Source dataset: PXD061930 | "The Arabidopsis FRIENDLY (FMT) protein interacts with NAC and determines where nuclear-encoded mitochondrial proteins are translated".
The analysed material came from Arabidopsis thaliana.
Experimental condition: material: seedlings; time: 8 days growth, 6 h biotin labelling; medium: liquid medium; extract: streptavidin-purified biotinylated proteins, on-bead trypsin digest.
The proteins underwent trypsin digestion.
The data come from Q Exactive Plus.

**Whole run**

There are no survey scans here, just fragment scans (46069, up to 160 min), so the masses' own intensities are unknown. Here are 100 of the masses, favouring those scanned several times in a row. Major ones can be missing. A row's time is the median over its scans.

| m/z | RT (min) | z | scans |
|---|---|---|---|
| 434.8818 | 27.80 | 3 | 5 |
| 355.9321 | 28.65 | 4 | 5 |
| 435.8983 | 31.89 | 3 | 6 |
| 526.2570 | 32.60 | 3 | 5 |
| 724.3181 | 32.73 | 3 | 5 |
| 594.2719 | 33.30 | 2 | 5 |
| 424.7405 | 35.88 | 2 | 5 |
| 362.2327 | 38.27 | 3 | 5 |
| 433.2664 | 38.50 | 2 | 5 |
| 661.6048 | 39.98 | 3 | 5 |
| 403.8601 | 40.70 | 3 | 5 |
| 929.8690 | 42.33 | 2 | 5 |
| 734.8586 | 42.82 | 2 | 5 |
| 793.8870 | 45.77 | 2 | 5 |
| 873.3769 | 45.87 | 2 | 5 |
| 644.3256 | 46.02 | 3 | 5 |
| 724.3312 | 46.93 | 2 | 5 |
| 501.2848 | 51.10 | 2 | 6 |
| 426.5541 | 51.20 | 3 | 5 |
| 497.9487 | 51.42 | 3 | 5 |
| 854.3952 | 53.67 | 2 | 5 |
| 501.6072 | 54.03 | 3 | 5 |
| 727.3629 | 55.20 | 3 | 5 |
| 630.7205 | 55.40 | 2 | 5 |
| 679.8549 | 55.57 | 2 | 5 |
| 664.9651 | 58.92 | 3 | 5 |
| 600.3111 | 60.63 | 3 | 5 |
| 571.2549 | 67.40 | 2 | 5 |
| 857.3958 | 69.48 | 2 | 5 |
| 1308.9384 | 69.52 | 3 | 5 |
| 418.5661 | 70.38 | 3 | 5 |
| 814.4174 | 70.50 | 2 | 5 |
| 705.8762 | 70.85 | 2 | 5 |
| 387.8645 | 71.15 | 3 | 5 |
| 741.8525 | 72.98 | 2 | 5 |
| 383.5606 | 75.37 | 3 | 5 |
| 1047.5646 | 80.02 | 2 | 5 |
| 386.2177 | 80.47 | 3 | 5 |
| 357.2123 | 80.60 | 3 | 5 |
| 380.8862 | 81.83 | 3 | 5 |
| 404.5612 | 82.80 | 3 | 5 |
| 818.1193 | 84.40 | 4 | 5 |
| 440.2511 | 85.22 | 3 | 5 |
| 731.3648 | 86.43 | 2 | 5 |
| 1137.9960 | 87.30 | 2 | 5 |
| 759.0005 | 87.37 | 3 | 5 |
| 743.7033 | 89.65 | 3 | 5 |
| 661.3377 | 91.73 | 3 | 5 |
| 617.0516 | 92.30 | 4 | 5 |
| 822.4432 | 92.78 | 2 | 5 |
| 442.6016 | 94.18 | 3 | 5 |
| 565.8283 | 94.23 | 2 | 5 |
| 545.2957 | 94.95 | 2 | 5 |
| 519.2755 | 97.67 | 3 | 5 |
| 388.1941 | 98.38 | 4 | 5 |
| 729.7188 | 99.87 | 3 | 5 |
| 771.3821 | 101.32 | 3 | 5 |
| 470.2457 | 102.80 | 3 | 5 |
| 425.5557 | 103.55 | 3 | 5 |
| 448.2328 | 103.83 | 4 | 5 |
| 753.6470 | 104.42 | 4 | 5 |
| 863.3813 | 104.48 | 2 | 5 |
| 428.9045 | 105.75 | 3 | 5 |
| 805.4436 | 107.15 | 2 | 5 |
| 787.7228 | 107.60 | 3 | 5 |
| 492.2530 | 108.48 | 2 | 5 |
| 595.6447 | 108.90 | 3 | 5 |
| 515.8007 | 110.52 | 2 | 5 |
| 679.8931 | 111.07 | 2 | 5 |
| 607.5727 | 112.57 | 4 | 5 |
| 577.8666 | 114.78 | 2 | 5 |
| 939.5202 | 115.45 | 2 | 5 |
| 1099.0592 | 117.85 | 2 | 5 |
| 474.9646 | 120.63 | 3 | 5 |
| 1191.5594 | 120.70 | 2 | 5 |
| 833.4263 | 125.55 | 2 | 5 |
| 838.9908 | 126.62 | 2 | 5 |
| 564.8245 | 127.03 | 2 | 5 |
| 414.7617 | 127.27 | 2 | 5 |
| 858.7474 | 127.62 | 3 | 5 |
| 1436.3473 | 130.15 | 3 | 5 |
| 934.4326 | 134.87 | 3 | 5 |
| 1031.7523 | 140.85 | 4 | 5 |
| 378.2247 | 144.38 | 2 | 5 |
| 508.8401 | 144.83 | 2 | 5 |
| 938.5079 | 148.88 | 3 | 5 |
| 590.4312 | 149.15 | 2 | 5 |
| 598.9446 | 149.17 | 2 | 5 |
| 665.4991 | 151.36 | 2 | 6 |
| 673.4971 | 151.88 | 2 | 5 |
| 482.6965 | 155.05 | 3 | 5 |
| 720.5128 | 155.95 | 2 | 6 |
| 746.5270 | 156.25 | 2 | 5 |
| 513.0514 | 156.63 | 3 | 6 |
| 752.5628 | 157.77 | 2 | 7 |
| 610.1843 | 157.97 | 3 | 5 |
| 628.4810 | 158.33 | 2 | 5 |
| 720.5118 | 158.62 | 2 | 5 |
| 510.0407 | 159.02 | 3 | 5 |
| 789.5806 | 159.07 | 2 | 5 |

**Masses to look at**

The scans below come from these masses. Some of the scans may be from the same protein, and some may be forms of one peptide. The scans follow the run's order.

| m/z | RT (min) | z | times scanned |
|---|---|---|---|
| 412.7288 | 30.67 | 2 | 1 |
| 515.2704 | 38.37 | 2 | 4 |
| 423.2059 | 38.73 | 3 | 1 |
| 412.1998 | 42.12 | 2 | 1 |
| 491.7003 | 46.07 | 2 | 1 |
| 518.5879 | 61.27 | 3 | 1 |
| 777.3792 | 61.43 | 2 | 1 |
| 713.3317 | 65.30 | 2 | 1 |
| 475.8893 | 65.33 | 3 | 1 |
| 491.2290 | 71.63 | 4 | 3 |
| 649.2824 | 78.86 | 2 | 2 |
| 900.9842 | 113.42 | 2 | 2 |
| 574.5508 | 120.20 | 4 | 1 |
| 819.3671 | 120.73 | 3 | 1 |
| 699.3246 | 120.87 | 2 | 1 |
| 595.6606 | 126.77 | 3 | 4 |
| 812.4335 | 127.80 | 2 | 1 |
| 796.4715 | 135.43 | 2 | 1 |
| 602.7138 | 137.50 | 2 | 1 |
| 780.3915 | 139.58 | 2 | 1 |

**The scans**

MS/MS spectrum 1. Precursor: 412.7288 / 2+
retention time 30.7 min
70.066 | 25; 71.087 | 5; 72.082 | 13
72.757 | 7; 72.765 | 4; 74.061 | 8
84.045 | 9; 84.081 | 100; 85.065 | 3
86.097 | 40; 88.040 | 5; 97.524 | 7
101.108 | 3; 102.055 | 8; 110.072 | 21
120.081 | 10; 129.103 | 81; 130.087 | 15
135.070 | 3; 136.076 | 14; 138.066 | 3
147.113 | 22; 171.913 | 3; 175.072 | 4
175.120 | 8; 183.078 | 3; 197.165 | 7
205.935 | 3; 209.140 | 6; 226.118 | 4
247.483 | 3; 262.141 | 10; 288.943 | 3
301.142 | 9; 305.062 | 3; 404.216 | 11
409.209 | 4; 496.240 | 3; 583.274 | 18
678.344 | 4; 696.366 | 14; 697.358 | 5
Assigned peaks:
  147.113 y1 +K
  262.141 y2 +D
  409.209 y3 +F
  496.240 y4 +S
  583.274 y5 +S
  696.366 y6 +L
  678.344 b6
  129.103 y1-H2O
  130.087 y1-NH3
  101.108 a1
  404.216 p-NH3++
  84.081 K-NH3 immonium
  86.097 L/I immonium
  88.040 D immonium
  120.081 F immonium
Match: KLSSFDK
How sure: very high
Competing matches: none
Protein: V-type proton ATPase subunit H (VHA-H, Q9LX65)

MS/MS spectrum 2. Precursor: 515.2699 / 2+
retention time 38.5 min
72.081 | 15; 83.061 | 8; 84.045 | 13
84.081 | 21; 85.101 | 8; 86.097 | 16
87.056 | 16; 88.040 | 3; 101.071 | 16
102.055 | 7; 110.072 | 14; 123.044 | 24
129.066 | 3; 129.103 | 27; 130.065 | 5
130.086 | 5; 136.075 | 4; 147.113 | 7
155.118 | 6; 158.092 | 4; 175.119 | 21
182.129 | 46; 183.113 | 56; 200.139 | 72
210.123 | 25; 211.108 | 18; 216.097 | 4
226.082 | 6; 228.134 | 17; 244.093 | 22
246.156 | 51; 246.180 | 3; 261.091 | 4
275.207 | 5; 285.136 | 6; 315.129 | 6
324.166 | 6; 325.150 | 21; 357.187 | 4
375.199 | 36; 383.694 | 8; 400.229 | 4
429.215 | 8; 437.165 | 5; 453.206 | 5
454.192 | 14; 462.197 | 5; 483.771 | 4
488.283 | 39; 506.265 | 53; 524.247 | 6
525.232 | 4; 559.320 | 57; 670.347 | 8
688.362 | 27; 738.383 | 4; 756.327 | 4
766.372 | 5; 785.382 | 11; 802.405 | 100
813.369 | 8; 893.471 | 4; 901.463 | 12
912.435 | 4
Assigned peaks:
  175.119 y1 +R
  246.156 y2 +A
  375.199 y3 +E
  488.283 y4 +I
  559.320 y5 +A
  688.362 y6 +E
  802.405 y7 +N
  228.134 b2 +QV
  158.092 y1-NH3
  357.187 y3-H2O
  670.347 y6-H2O
  785.382 y7-NH3
  210.123 b2-H2O
  211.108 b2-NH3
  324.166 b3-H2O
  325.150 b3-NH3
  453.206 b4-H2O
  454.192 b4-NH3
  524.247 b5-H2O
  525.232 b5-NH3
  766.372 b7-H2O
  101.071 a1
  200.139 a2
  506.265 p-H2O++
  216.097 NE-CO internal
  226.082 NE-H2O internal
  244.093 NE internal
  315.129 NEA internal
  72.081 V immonium
  84.045 E-H2O immonium
  86.097 L/I immonium
  87.056 N immonium
  102.055 E immonium
Match: QVNEAIEAR
How sure: very high
Competing matches: none
Protein: ATP-dependent Clp protease proteolytic subunit 6, chloroplastic (CLPP6, Q9SAA2)

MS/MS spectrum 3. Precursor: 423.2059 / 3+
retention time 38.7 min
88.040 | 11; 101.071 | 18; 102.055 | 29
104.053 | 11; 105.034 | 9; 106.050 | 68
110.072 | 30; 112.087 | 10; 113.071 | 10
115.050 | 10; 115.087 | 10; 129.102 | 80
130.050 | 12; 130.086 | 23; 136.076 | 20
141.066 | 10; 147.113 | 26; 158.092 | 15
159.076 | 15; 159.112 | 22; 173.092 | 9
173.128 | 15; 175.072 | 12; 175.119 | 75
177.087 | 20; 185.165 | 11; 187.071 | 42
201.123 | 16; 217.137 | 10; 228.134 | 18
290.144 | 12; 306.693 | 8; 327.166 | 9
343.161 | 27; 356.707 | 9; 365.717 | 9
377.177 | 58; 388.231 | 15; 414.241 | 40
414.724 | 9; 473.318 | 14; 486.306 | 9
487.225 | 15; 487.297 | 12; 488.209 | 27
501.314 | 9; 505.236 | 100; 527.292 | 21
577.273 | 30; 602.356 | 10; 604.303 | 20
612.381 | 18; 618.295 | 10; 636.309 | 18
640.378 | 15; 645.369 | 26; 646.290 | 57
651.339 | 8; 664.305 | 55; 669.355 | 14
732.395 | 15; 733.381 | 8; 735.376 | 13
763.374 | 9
Assigned peaks:
  175.119 y1 +R
  290.144 y2 +D
  377.177 y3 +S
  505.236 y4 +Q
  604.303 y5 +V
  577.273 b5
  664.305 b6 +S
  763.374 b7 +V
  158.092 y1-NH3
  487.225 y4-H2O
  488.209 y4-NH3
  646.290 b6-H2O
  636.309 a6
  735.376 a7
  88.040 D immonium
  101.071 Q immonium
  112.087 R-NH3 immonium
Match: RFSDASVQSDR
How sure: very high
Competing matches: none
Protein: Heat shock 70 kDa protein 2 (HSP70-2, P22954)

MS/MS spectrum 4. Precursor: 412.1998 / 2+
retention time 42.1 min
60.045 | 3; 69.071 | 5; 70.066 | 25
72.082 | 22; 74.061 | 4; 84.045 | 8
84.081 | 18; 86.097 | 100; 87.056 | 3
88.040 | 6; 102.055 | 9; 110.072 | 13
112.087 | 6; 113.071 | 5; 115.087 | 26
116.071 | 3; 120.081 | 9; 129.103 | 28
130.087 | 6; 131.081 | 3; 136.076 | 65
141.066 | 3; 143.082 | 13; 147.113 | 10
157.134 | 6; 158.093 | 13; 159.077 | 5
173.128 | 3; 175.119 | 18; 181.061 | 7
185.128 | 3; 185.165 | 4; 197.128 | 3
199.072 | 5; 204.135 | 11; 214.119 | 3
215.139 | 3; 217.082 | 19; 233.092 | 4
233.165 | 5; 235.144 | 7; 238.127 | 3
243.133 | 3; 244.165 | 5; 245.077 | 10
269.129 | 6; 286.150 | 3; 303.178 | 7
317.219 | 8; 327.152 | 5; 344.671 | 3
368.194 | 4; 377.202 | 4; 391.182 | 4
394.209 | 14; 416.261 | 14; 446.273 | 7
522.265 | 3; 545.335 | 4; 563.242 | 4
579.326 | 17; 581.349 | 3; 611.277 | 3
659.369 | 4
Assigned peaks: nothing assigned
Match: unidentified

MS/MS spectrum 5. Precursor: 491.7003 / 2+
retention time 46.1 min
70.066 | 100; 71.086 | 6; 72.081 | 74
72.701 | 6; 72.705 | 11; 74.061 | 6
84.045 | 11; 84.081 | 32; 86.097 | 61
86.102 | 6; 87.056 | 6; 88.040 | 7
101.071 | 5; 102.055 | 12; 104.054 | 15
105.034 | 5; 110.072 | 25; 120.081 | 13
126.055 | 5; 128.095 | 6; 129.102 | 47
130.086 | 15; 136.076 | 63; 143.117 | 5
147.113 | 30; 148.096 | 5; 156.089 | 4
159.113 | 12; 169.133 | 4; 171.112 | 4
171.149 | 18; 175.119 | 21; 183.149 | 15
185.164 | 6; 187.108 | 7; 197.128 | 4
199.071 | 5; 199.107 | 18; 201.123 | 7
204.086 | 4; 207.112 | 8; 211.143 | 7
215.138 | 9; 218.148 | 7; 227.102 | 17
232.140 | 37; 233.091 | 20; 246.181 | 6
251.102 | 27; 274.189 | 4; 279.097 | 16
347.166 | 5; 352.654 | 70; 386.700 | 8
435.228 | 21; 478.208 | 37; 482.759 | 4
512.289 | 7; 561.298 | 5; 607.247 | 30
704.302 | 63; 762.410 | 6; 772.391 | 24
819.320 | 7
Assigned peaks:
  175.119 y1 +R
  232.140 y2 +G
  347.166 y3 +D
  478.208 y4 +M
  607.247 y5 +E
  704.302 y6 +P
  352.654 y6++
  279.097 b2 +YD
  251.102 a2
  199.107 PE-CO internal
  227.102 PE internal
  70.066 P immonium
  84.045 E-H2O immonium
  88.040 D immonium
  102.055 E immonium
  104.054 M immonium
  136.076 Y immonium
Match: YDPEMDGR
How sure: very high
Competing matches: none
Protein: Protein disulfide-isomerase 5-4 (PDIL5-4, Q9T042)

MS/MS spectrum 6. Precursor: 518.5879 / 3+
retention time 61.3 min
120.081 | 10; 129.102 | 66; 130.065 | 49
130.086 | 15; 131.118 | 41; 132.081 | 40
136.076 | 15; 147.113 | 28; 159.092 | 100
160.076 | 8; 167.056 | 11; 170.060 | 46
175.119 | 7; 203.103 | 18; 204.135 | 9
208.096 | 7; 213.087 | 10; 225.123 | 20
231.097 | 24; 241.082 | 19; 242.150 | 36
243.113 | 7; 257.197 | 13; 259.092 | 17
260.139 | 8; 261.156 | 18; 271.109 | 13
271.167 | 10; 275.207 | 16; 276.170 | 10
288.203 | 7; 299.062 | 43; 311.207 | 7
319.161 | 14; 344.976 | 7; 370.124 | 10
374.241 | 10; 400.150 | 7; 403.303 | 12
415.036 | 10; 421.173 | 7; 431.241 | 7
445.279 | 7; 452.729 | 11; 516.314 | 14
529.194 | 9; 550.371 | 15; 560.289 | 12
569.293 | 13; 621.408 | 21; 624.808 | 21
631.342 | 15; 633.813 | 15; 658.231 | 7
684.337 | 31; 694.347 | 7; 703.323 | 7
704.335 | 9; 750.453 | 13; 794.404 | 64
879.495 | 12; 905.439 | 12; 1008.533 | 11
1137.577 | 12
Assigned peaks:
  147.113 y1 +K
  275.207 y2 +K
  403.303 y3 +K
  550.371 y4 +F
  621.408 y5 +A
  311.207 y5++
  750.453 y6 +E
  879.495 y7 +E
  1008.533 y8 +E
  1137.577 y9 +E
  569.293 y9++
  633.813 y10++ +E
  684.337 y11++ +T
  129.102 y1-H2O
  130.086 y1-NH3
  257.197 y2-H2O
  431.241 y7-H2O++
  560.289 y9-H2O++
  624.808 y10-H2O++
  260.139 a2
  120.081 F immonium
  159.092 W immonium
Match: WTEEEEEAFKKK
How sure: very high
Competing matches: none
Protein: Methylcrotonoyl-CoA carboxylase beta chain, mitochondrial (MCCB, Q9LDD8)

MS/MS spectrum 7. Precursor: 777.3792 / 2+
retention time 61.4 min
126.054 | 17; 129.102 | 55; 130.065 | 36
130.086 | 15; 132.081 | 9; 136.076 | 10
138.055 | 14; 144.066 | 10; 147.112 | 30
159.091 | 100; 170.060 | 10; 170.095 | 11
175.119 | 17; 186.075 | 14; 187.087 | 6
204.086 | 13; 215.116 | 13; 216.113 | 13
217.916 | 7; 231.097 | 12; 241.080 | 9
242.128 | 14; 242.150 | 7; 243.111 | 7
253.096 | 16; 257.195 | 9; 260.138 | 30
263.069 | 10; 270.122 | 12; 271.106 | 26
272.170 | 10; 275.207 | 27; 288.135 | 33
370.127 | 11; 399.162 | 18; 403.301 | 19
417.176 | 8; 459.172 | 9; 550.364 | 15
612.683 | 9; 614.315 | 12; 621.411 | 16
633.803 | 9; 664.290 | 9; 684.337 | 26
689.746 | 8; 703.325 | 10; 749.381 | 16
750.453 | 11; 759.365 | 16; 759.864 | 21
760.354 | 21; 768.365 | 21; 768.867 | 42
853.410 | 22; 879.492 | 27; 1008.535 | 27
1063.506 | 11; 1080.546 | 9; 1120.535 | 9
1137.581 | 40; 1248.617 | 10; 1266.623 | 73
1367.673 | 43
The same neutral mass as scan 6, in a different charge state and at about the same time. Recurring here: that scan's y4, y5, y6, y7, y8, y9, y10++ and y11++.
Assigned peaks:
  147.112 y1 +K
  275.207 y2 +K
  403.301 y3 +K
  550.364 y4 +F
  621.411 y5 +A
  750.453 y6 +E
  879.492 y7 +E
  1008.535 y8 +E
  1137.581 y9 +E
  1266.623 y10 +E
  633.803 y10++
  1367.673 y11 +T
  684.337 y11++
  288.135 b2 +WT
  417.176 b3 +E
  129.102 y1-H2O
  130.086 y1-NH3
  257.195 y2-H2O
  1120.535 y9-NH3
  1248.617 y10-H2O
  270.122 b2-H2O
  399.162 b3-H2O
  260.138 a2
  768.365 p-H2O++
  768.867 p-NH3++
  231.097 TE internal
  459.172 EEEA internal
  159.091 W immonium
Match: WTEEEEEAFKKK
How sure: very high
Competing matches: none
Protein: Methylcrotonoyl-CoA carboxylase beta chain, mitochondrial (MCCB, Q9LDD8)

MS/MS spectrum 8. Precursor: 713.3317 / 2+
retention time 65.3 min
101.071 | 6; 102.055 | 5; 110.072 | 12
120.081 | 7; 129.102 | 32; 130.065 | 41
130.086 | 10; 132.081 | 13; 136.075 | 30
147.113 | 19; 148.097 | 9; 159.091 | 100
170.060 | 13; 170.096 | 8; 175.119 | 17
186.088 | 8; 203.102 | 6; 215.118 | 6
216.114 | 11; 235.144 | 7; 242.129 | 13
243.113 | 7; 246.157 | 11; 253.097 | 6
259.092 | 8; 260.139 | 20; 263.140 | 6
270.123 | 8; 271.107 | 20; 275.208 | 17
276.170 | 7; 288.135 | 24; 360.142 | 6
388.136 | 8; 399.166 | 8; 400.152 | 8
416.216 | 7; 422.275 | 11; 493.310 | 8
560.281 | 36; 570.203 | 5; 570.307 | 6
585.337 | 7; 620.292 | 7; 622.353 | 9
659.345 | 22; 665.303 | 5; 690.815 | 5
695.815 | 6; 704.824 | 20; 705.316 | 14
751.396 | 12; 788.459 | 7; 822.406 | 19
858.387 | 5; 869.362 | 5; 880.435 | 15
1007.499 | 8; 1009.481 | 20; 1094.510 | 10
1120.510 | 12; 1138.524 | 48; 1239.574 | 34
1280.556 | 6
Against scan 6, the neutral mass is about 128.09 Da lighter. Recurring here: scan 6's y1 and y2. Moved by the same mass: scan 6's y4 to 422.275 (y3 here), y5 to 493.310 (y4 here), y6 to 622.353 (y5 here), y7 to 751.396 (y6 here), y8 to 880.435 (y7 here).
Assigned peaks:
  147.113 y1 +K
  275.208 y2 +K
  422.275 y3 +F
  493.310 y4 +A
  622.353 y5 +E
  751.396 y6 +E
  880.435 y7 +E
  1009.481 y8 +E
  1138.524 y9 +E
  1239.574 y10 +T
  620.292 y10++
  288.135 b2 +WT
  129.102 y1-H2O
  130.086 y1-NH3
  1120.510 y9-H2O
  270.123 b2-H2O
  399.166 b3-H2O
  260.139 a2
  704.824 p-NH3++
  259.092 EE internal
  276.170 FK internal
  360.142 TEE internal
  388.136 EEE internal
  102.055 E immonium
  120.081 F immonium
  159.091 W immonium
Match: WTEEEEEAFKK
How sure: very high
Competing matches: none
Protein: Methylcrotonoyl-CoA carboxylase beta chain, mitochondrial (MCCB, Q9LDD8)

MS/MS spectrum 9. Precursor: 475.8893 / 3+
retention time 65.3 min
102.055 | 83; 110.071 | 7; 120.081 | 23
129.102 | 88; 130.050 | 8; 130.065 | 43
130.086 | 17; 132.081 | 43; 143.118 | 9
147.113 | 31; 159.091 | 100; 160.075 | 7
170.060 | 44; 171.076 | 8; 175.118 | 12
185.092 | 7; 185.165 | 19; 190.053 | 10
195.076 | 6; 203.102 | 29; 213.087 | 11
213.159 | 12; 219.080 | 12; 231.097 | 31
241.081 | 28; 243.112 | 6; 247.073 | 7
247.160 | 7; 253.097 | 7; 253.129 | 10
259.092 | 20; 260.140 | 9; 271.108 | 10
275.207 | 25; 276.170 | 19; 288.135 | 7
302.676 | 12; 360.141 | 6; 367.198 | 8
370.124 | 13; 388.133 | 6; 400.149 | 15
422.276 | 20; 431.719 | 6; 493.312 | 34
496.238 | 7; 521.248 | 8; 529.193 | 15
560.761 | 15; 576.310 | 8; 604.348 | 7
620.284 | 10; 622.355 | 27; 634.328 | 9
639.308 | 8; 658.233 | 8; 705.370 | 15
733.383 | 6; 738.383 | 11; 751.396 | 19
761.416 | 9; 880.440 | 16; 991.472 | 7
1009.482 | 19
Same neutral mass as scan 8, in a different charge state and at about the same time. Shared peaks include that scan's y2, y3, y4, y5, y6, y7, y8 and y10++.
Assigned peaks:
  147.113 y1 +K
  275.207 y2 +K
  422.276 y3 +F
  493.312 y4 +A
  247.160 y4++
  622.355 y5 +E
  751.396 y6 +E
  880.440 y7 +E
  1009.482 y8 +E
  620.284 y10++ +TE
  288.135 b2 +WT
  129.102 y1-H2O
  130.086 y1-NH3
  604.348 y5-H2O
  302.676 y5-H2O++
  733.383 y6-H2O
  367.198 y6-H2O++
  431.719 y7-H2O++
  991.472 y8-H2O
  496.238 y8-H2O++
  560.761 y9-H2O++
  260.140 a2
  360.141 TEE internal
  370.124 EEE-H2O internal
  388.133 EEE internal
  102.055 E immonium
  120.081 F immonium
  159.091 W immonium
Match: WTEEEEEAFKK
How sure: very high
Competing matches: none
Protein: Methylcrotonoyl-CoA carboxylase beta chain, mitochondrial (MCCB, Q9LDD8)

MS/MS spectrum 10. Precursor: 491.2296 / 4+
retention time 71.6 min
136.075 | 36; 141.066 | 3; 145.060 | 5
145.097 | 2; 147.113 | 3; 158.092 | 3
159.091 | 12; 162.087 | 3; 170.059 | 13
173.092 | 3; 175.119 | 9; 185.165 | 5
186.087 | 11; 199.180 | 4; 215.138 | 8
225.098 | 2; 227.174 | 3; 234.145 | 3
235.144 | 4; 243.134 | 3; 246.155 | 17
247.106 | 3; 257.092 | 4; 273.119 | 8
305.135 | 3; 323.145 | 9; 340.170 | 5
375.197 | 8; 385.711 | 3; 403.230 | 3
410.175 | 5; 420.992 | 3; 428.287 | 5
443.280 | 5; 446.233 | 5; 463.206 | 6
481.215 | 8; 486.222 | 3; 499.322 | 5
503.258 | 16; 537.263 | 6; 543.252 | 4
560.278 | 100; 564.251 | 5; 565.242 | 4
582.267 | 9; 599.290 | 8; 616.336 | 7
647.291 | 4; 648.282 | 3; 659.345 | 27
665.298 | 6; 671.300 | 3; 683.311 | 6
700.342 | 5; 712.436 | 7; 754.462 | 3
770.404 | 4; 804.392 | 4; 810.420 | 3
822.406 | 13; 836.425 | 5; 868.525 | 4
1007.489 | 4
Assigned peaks: nothing assigned
Match: none found

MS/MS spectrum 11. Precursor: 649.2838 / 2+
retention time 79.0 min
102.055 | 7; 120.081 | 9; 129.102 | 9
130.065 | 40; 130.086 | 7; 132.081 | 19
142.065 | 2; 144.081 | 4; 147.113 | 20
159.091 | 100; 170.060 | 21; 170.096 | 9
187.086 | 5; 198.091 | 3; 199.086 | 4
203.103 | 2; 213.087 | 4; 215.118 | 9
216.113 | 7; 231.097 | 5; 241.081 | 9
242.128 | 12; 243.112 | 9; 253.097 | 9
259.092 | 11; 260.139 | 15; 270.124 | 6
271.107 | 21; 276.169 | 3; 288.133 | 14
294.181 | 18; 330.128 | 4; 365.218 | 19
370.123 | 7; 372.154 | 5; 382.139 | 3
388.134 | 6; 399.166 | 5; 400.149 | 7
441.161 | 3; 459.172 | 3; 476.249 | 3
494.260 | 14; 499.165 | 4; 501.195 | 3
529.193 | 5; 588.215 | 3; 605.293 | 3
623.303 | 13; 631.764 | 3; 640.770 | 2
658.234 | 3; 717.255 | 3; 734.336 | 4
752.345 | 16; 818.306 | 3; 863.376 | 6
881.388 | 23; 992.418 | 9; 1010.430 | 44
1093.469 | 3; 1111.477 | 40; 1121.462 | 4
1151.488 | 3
Compared with scan 9, the neutral mass is about 128.09 Da lighter. Shared peaks include scan 9's b2 and y1. Shifted by that mass: that scan's y3 to 294.181 (y2 here), y4 to 365.218 (y3 here), y5 to 494.260 (y4 here), y6 to 623.303 (y5 here), y7 to 752.345 (y6 here).
Assigned peaks:
  147.113 y1 +K
  294.181 y2 +F
  365.218 y3 +A
  494.260 y4 +E
  623.303 y5 +E
  752.345 y6 +E
  881.388 y7 +E
  1010.430 y8 +E
  1111.477 y9 +T
  288.133 b2 +WT
  129.102 y1-H2O
  130.086 y1-NH3
  276.169 y2-H2O
  476.249 y4-H2O
  605.293 y5-H2O
  734.336 y6-H2O
  863.376 y7-H2O
  992.418 y8-H2O
  1093.469 y9-H2O
  270.124 b2-H2O
  399.166 b3-H2O
  260.139 a2
  640.770 p-NH3++
  203.103 TE-CO internal
  213.087 TE-H2O internal
  231.097 TE internal
  241.081 EE-H2O internal
  259.092 EE internal
  330.128 EEA internal
  370.123 EEE-H2O internal
  388.134 EEE internal
  459.172 EEEA internal
  102.055 E immonium
  120.081 F immonium
  159.091 W immonium
Match: WTEEEEEAFK
How sure: very high
Competing matches: none
Protein: Methylcrotonoyl-CoA carboxylase beta chain, mitochondrial (MCCB, Q9LDD8)

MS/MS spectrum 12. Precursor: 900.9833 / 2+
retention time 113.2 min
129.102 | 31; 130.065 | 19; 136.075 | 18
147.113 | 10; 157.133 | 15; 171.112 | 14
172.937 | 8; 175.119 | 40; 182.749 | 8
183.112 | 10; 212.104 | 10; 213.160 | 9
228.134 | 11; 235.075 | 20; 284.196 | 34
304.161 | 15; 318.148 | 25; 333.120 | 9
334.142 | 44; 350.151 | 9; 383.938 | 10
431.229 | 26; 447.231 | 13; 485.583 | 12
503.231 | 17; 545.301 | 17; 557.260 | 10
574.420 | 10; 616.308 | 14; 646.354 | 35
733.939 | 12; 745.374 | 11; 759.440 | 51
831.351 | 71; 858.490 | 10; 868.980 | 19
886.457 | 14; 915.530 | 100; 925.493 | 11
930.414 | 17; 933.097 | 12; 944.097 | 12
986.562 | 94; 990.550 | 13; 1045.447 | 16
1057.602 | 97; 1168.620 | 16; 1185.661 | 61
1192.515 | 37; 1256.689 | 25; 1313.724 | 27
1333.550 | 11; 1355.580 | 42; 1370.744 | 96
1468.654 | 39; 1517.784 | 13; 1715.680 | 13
Assigned peaks:
  175.119 y1 +R
  304.161 y2 +E
  545.301 y4 +QI
  646.354 y5 +T
  759.440 y6 +L
  858.490 y7 +V
  915.530 y8 +G
  986.562 y9 +A
  1057.602 y10 +A
  1185.661 y11 +Q
  1313.724 y13 +GA
  1370.744 y14 +G
  1517.784 y15 +M[Oxidation]
  171.112 b2 +IG
  284.196 b3 +I
  431.229 b4 +M[Oxidation]
  616.308 b7 +GGA
  886.457 b10 +QAA
  1256.689 b14
  1168.620 y11-NH3
  213.160 VL internal
  228.134 AGV internal
  318.148 GIM[Oxidation] internal
Match: IGIM[Oxidation]GGAQAAGVLTQIER
How sure: very high
Competing matches: none
Protein: Methylcrotonoyl-CoA carboxylase beta chain, mitochondrial (MCCB, Q9LDD8)
Probably mixed in: M[Oxidation]SVLYFDVPEGDEER (2+, m/z 901.40): b2 235.075, b3 334.142, b4 447.231, y7 831.351, y8 930.414, y9 1045.447, y10 1192.515, y11 1355.580, y12 1468.654

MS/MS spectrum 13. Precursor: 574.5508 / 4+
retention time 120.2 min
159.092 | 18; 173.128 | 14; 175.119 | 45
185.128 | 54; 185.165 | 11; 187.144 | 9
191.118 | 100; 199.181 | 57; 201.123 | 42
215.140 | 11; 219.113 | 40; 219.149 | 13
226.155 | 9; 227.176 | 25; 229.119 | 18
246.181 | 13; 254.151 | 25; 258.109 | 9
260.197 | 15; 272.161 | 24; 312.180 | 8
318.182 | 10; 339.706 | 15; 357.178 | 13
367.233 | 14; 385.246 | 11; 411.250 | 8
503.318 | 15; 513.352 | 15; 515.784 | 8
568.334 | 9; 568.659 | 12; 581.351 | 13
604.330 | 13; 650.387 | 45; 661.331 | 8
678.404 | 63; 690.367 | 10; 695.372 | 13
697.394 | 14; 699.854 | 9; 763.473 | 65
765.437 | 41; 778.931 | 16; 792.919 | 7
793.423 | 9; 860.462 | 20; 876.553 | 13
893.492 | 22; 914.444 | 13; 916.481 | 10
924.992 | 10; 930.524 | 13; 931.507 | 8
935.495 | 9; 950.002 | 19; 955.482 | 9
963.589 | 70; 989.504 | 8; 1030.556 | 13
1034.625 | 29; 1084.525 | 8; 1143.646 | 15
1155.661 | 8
Assigned peaks: nothing assigned
Match: unassigned
Several fragments fit a peptide of similar m/z: AFVEQYYHILHQSPGLVHR (4+, m/z 574.30): y1 175.119, b2 219.113, y2 312.180, b3 318.182, y5 581.351, y6 678.404, y7 765.437, y8 893.492, y9 1030.556

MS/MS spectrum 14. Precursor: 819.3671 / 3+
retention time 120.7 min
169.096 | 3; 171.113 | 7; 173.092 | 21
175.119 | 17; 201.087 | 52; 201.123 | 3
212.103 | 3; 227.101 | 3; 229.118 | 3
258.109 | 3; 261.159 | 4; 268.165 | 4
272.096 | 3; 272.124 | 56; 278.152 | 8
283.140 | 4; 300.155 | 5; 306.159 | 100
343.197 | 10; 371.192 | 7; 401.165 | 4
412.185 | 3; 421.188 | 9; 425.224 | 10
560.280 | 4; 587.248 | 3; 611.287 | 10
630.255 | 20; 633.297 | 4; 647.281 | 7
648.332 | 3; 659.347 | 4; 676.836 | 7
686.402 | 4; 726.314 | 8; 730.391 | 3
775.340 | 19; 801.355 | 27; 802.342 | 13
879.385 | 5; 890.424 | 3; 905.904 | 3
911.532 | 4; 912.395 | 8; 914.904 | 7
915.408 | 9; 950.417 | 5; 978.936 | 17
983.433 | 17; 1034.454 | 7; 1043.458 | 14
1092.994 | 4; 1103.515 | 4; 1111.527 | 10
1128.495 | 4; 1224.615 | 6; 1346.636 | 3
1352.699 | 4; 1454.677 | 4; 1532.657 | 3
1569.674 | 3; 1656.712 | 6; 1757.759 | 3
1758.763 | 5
Assigned peaks:
  278.152 y2 +MK
  425.224 y3 +F
  611.287 y5 +AD
  726.314 y6 +D
  912.395 y7 +W
  983.433 y8 +A
  1111.527 y9 +K
  1224.615 y10 +L
  1454.677 y12 +DD
  1569.674 y13 +D
  1656.712 y14 +S
  1757.759 y15 +T
  879.385 y15++
  914.904 y16++ +A
  950.417 y17++ +A
  978.936 y18++ +G
  1043.458 y19++ +E
  1092.994 y20++ +V
  1128.495 y21++ +A
  201.087 b2 +AE
  272.124 b3 +A
  371.192 b4 +V
  905.904 y16-H2O++
  1034.454 y19-H2O++
  173.092 a2
  343.197 a4
  171.113 AV internal
  201.123 VE-CO internal
  229.118 VE internal
  258.109 EGA internal
  300.155 EAV internal
  915.408 y16++ iso1
  1758.763 y15 iso1
Match: AEAVEGAATSDDDLKAWDADFMK
How sure: very high
Competing matches: none
Protein: SKP1-like protein 1A (SKP1A, Q39255)

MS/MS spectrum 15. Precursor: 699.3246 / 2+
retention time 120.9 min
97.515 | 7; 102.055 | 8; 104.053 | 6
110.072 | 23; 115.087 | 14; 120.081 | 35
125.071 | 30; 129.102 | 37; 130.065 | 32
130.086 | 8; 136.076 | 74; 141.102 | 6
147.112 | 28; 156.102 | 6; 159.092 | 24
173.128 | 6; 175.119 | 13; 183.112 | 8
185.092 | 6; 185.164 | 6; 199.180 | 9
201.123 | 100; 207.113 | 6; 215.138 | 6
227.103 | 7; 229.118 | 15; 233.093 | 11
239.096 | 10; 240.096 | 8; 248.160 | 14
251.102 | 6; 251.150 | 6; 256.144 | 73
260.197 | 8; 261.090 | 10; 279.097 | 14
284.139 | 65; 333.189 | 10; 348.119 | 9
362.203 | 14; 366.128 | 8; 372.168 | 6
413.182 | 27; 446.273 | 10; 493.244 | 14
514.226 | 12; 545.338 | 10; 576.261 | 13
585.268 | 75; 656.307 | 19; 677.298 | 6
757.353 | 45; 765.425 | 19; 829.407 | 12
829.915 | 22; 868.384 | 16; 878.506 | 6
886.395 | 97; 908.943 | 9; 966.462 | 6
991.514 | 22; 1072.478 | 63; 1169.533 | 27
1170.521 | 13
Assigned peaks:
  147.112 y1 +K
  248.160 y2 +T
  362.203 y3 +N
  493.244 y4 +M
  656.307 y5 +Y
  757.353 y6 +T
  886.395 y7 +E
  1072.478 y8 +W
  1169.533 y9 +P
  585.268 y9++
  229.118 b2 +DI
  129.102 y1-H2O
  130.086 y1-NH3
  868.384 y7-H2O
  576.261 y9-H2O++
  201.123 a2
  256.144 PW-CO internal
  284.139 PW internal
  413.182 PWE internal
  514.226 PWET internal
  102.055 E immonium
  104.053 M immonium
  136.076 Y immonium
  159.092 W immonium
Match: DIPWETYMNTK
How sure: very high
Competing matches: none
Protein: V-type proton ATPase subunit H (VHA-H, Q9LX65)

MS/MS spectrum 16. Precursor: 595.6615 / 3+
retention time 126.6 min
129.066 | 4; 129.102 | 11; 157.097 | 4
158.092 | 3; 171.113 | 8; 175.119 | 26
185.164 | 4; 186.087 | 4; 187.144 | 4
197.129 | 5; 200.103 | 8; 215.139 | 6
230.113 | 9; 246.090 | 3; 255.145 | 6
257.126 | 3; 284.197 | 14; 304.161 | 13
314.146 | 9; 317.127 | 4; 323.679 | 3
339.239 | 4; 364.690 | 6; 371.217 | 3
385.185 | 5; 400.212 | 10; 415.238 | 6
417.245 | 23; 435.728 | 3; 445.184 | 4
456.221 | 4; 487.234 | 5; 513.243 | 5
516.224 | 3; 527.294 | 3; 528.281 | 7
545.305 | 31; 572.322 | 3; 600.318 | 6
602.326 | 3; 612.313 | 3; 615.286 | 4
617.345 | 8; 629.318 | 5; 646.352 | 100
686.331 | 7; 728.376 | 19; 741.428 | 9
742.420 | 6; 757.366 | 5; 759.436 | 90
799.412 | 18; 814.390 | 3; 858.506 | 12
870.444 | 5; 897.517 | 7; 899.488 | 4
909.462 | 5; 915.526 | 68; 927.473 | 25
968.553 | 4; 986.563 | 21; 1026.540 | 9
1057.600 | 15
Against scan 12, this peptide measures about 15.99 Da lighter. Shared peaks include that scan's y2, y4, y5, y6, y7, y8, y9 and y10. Shifted by that mass: scan 12's b4 to 415.238, b7 to 600.318.
Assigned peaks:
  175.119 y1 +R
  304.161 y2 +E
  417.245 y3 +I
  545.305 y4 +Q
  646.352 y5 +T
  323.679 y5++
  759.436 y6 +L
  858.506 y7 +V
  915.526 y8 +G
  986.563 y9 +A
  1057.600 y10 +A
  171.113 b2 +IG
  284.197 b3 +I
  415.238 b4 +M
  600.318 b7 +GGA
  728.376 b8 +Q
  799.412 b9 +A
  870.444 b10 +A
  927.473 b11 +G
  1026.540 b12 +V
  158.092 y1-NH3
  527.294 y4-H2O
  528.281 y4-NH3
  741.428 y6-H2O
  371.217 y6-H2O++
  897.517 y8-H2O
  968.553 y9-H2O
  909.462 b11-H2O
  572.322 a7
  129.066 GA internal
  129.102 GV-CO internal
  157.097 GV internal
  186.087 GGA internal
  187.144 LT-CO internal
  197.129 LT-H2O internal
  200.103 AQ internal
  215.139 LT internal
  230.113 TQ internal
  246.090 MGG internal
  257.126 GAQ internal
  314.146 GGAQ internal
  317.127 MGGA internal
Match: IGIMGGAQAAGVLTQIER
How sure: very high
Competing matches: none
Protein: Methylcrotonoyl-CoA carboxylase beta chain, mitochondrial (MCCB, Q9LDD8)

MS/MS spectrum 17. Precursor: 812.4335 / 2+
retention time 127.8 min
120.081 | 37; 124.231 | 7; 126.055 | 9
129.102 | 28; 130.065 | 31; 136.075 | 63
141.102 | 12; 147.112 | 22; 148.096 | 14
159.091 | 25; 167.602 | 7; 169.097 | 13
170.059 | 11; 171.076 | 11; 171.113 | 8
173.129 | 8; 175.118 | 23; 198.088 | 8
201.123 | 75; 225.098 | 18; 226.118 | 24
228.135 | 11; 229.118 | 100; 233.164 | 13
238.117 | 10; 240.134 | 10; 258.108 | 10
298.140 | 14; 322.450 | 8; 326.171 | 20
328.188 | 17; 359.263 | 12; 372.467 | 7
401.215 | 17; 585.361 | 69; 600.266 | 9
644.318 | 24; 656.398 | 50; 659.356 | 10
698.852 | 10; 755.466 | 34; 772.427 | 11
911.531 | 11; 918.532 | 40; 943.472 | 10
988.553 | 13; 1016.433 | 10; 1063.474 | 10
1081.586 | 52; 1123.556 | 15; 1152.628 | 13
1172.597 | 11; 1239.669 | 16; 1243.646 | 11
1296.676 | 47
Assigned peaks:
  147.112 y1 +K
  359.263 y3 +VL
  585.361 y5 +PE
  656.398 y6 +A
  755.466 y7 +V
  918.532 y8 +Y
  1081.586 y9 +Y
  1152.628 y10 +A
  1239.669 y11 +S
  1296.676 y12 +G
  229.118 b2 +DL
  328.188 b3 +V
  129.102 y1-H2O
  201.123 a2
  141.102 AP-CO internal
  169.097 AP internal
  171.113 VA internal
  298.140 APE internal
  326.171 PEV internal
  136.075 Y immonium
Match: DLVGSAYYVAPEVLK
How sure: very high
Competing matches: none
Protein: Calcium-dependent protein kinase 3 (CPK3, Q42479) (or a close relative)

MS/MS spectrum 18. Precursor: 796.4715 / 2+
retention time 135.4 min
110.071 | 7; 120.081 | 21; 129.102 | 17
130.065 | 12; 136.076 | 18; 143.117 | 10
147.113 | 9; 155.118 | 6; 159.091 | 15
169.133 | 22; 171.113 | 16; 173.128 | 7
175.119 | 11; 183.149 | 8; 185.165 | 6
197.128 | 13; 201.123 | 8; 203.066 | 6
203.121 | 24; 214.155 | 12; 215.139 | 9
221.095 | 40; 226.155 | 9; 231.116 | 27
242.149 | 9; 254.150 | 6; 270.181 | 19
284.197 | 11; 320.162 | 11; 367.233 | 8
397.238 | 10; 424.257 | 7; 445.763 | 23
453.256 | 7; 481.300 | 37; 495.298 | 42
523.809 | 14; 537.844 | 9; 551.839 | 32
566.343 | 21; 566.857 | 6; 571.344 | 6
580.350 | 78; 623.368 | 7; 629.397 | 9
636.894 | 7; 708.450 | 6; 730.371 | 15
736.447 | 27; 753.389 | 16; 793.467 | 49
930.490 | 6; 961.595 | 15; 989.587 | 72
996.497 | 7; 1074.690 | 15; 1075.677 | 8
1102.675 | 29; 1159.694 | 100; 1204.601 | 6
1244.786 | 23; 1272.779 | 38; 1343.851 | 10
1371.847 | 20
Assigned peaks: nothing assigned
Match: no peptide assigned

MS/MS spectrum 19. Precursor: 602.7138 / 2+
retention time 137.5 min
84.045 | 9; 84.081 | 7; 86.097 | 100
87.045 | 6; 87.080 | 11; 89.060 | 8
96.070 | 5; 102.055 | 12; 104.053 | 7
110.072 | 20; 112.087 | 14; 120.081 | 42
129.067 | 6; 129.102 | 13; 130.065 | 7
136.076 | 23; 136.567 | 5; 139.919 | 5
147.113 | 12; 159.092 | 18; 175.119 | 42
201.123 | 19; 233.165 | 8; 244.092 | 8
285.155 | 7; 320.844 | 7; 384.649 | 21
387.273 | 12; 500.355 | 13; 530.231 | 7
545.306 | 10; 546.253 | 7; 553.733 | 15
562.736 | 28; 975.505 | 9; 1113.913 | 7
Assigned peaks: nothing assigned
Match: none found

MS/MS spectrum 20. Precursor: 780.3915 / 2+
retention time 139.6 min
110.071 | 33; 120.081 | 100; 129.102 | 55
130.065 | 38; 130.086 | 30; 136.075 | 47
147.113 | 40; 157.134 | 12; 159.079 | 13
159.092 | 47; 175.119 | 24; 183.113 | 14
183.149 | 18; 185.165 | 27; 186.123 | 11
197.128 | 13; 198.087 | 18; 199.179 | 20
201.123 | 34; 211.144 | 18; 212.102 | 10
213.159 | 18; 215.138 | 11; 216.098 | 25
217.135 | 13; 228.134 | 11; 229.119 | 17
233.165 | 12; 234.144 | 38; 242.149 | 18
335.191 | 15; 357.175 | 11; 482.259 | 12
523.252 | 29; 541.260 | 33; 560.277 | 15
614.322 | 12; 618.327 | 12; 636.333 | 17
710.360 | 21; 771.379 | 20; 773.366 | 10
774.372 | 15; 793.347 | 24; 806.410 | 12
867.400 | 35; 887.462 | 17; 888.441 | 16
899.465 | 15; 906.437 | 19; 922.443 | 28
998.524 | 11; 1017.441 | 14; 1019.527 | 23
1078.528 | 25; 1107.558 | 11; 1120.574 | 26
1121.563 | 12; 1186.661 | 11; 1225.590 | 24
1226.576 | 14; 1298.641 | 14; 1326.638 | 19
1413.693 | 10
Assigned peaks: nothing assigned
Match: no confident match

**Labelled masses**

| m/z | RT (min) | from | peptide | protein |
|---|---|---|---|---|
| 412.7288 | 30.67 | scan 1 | KLSSFDK | VHA-H |
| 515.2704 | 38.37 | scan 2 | QVNEAIEAR | CLPP6 |
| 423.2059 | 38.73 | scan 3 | RFSDASVQSDR | HSP70-2 |
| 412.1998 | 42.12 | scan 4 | no label | - |
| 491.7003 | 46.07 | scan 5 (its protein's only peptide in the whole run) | YDPEMDGR | PDIL5-4 (rests on one peptide) |
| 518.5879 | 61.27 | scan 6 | WTEEEEEAFKKK | MCCB |
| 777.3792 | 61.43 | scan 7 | WTEEEEEAFKKK | MCCB |
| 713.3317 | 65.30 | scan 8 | WTEEEEEAFKK | MCCB |
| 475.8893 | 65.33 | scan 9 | WTEEEEEAFKK | MCCB |
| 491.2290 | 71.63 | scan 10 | no label | - |
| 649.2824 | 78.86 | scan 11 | WTEEEEEAFK | MCCB |
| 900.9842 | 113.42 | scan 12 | IGIM[Oxidation]GGAQAAGVLTQIER | MCCB |
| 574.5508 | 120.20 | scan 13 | no label | - |
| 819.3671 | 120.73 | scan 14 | AEAVEGAATSDDDLKAWDADFMK | SKP1A |
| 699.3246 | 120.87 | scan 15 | DIPWETYMNTK | VHA-H |
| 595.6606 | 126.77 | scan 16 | IGIMGGAQAAGVLTQIER | MCCB |
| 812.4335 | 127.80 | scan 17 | DLVGSAYYVAPEVLK | CPK3 (or a close relative) |
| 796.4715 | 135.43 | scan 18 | no label | - |
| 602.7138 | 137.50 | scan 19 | no label | - |
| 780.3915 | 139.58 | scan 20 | no label | - |

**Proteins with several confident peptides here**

- Scans 1 and 15: 2 peptides of V-type proton ATPase subunit H (VHA-H, Q9LX65). These scans cover residues 15-25 and 318-324 of its 441 residues.
- Scans 6, 7, 8, 9, 11, 12 and 16: 4 peptides of Methylcrotonoyl-CoA carboxylase beta chain, mitochondrial (MCCB, Q9LDD8). These scans cover residues 494-511 and 521-532 of its 587 residues.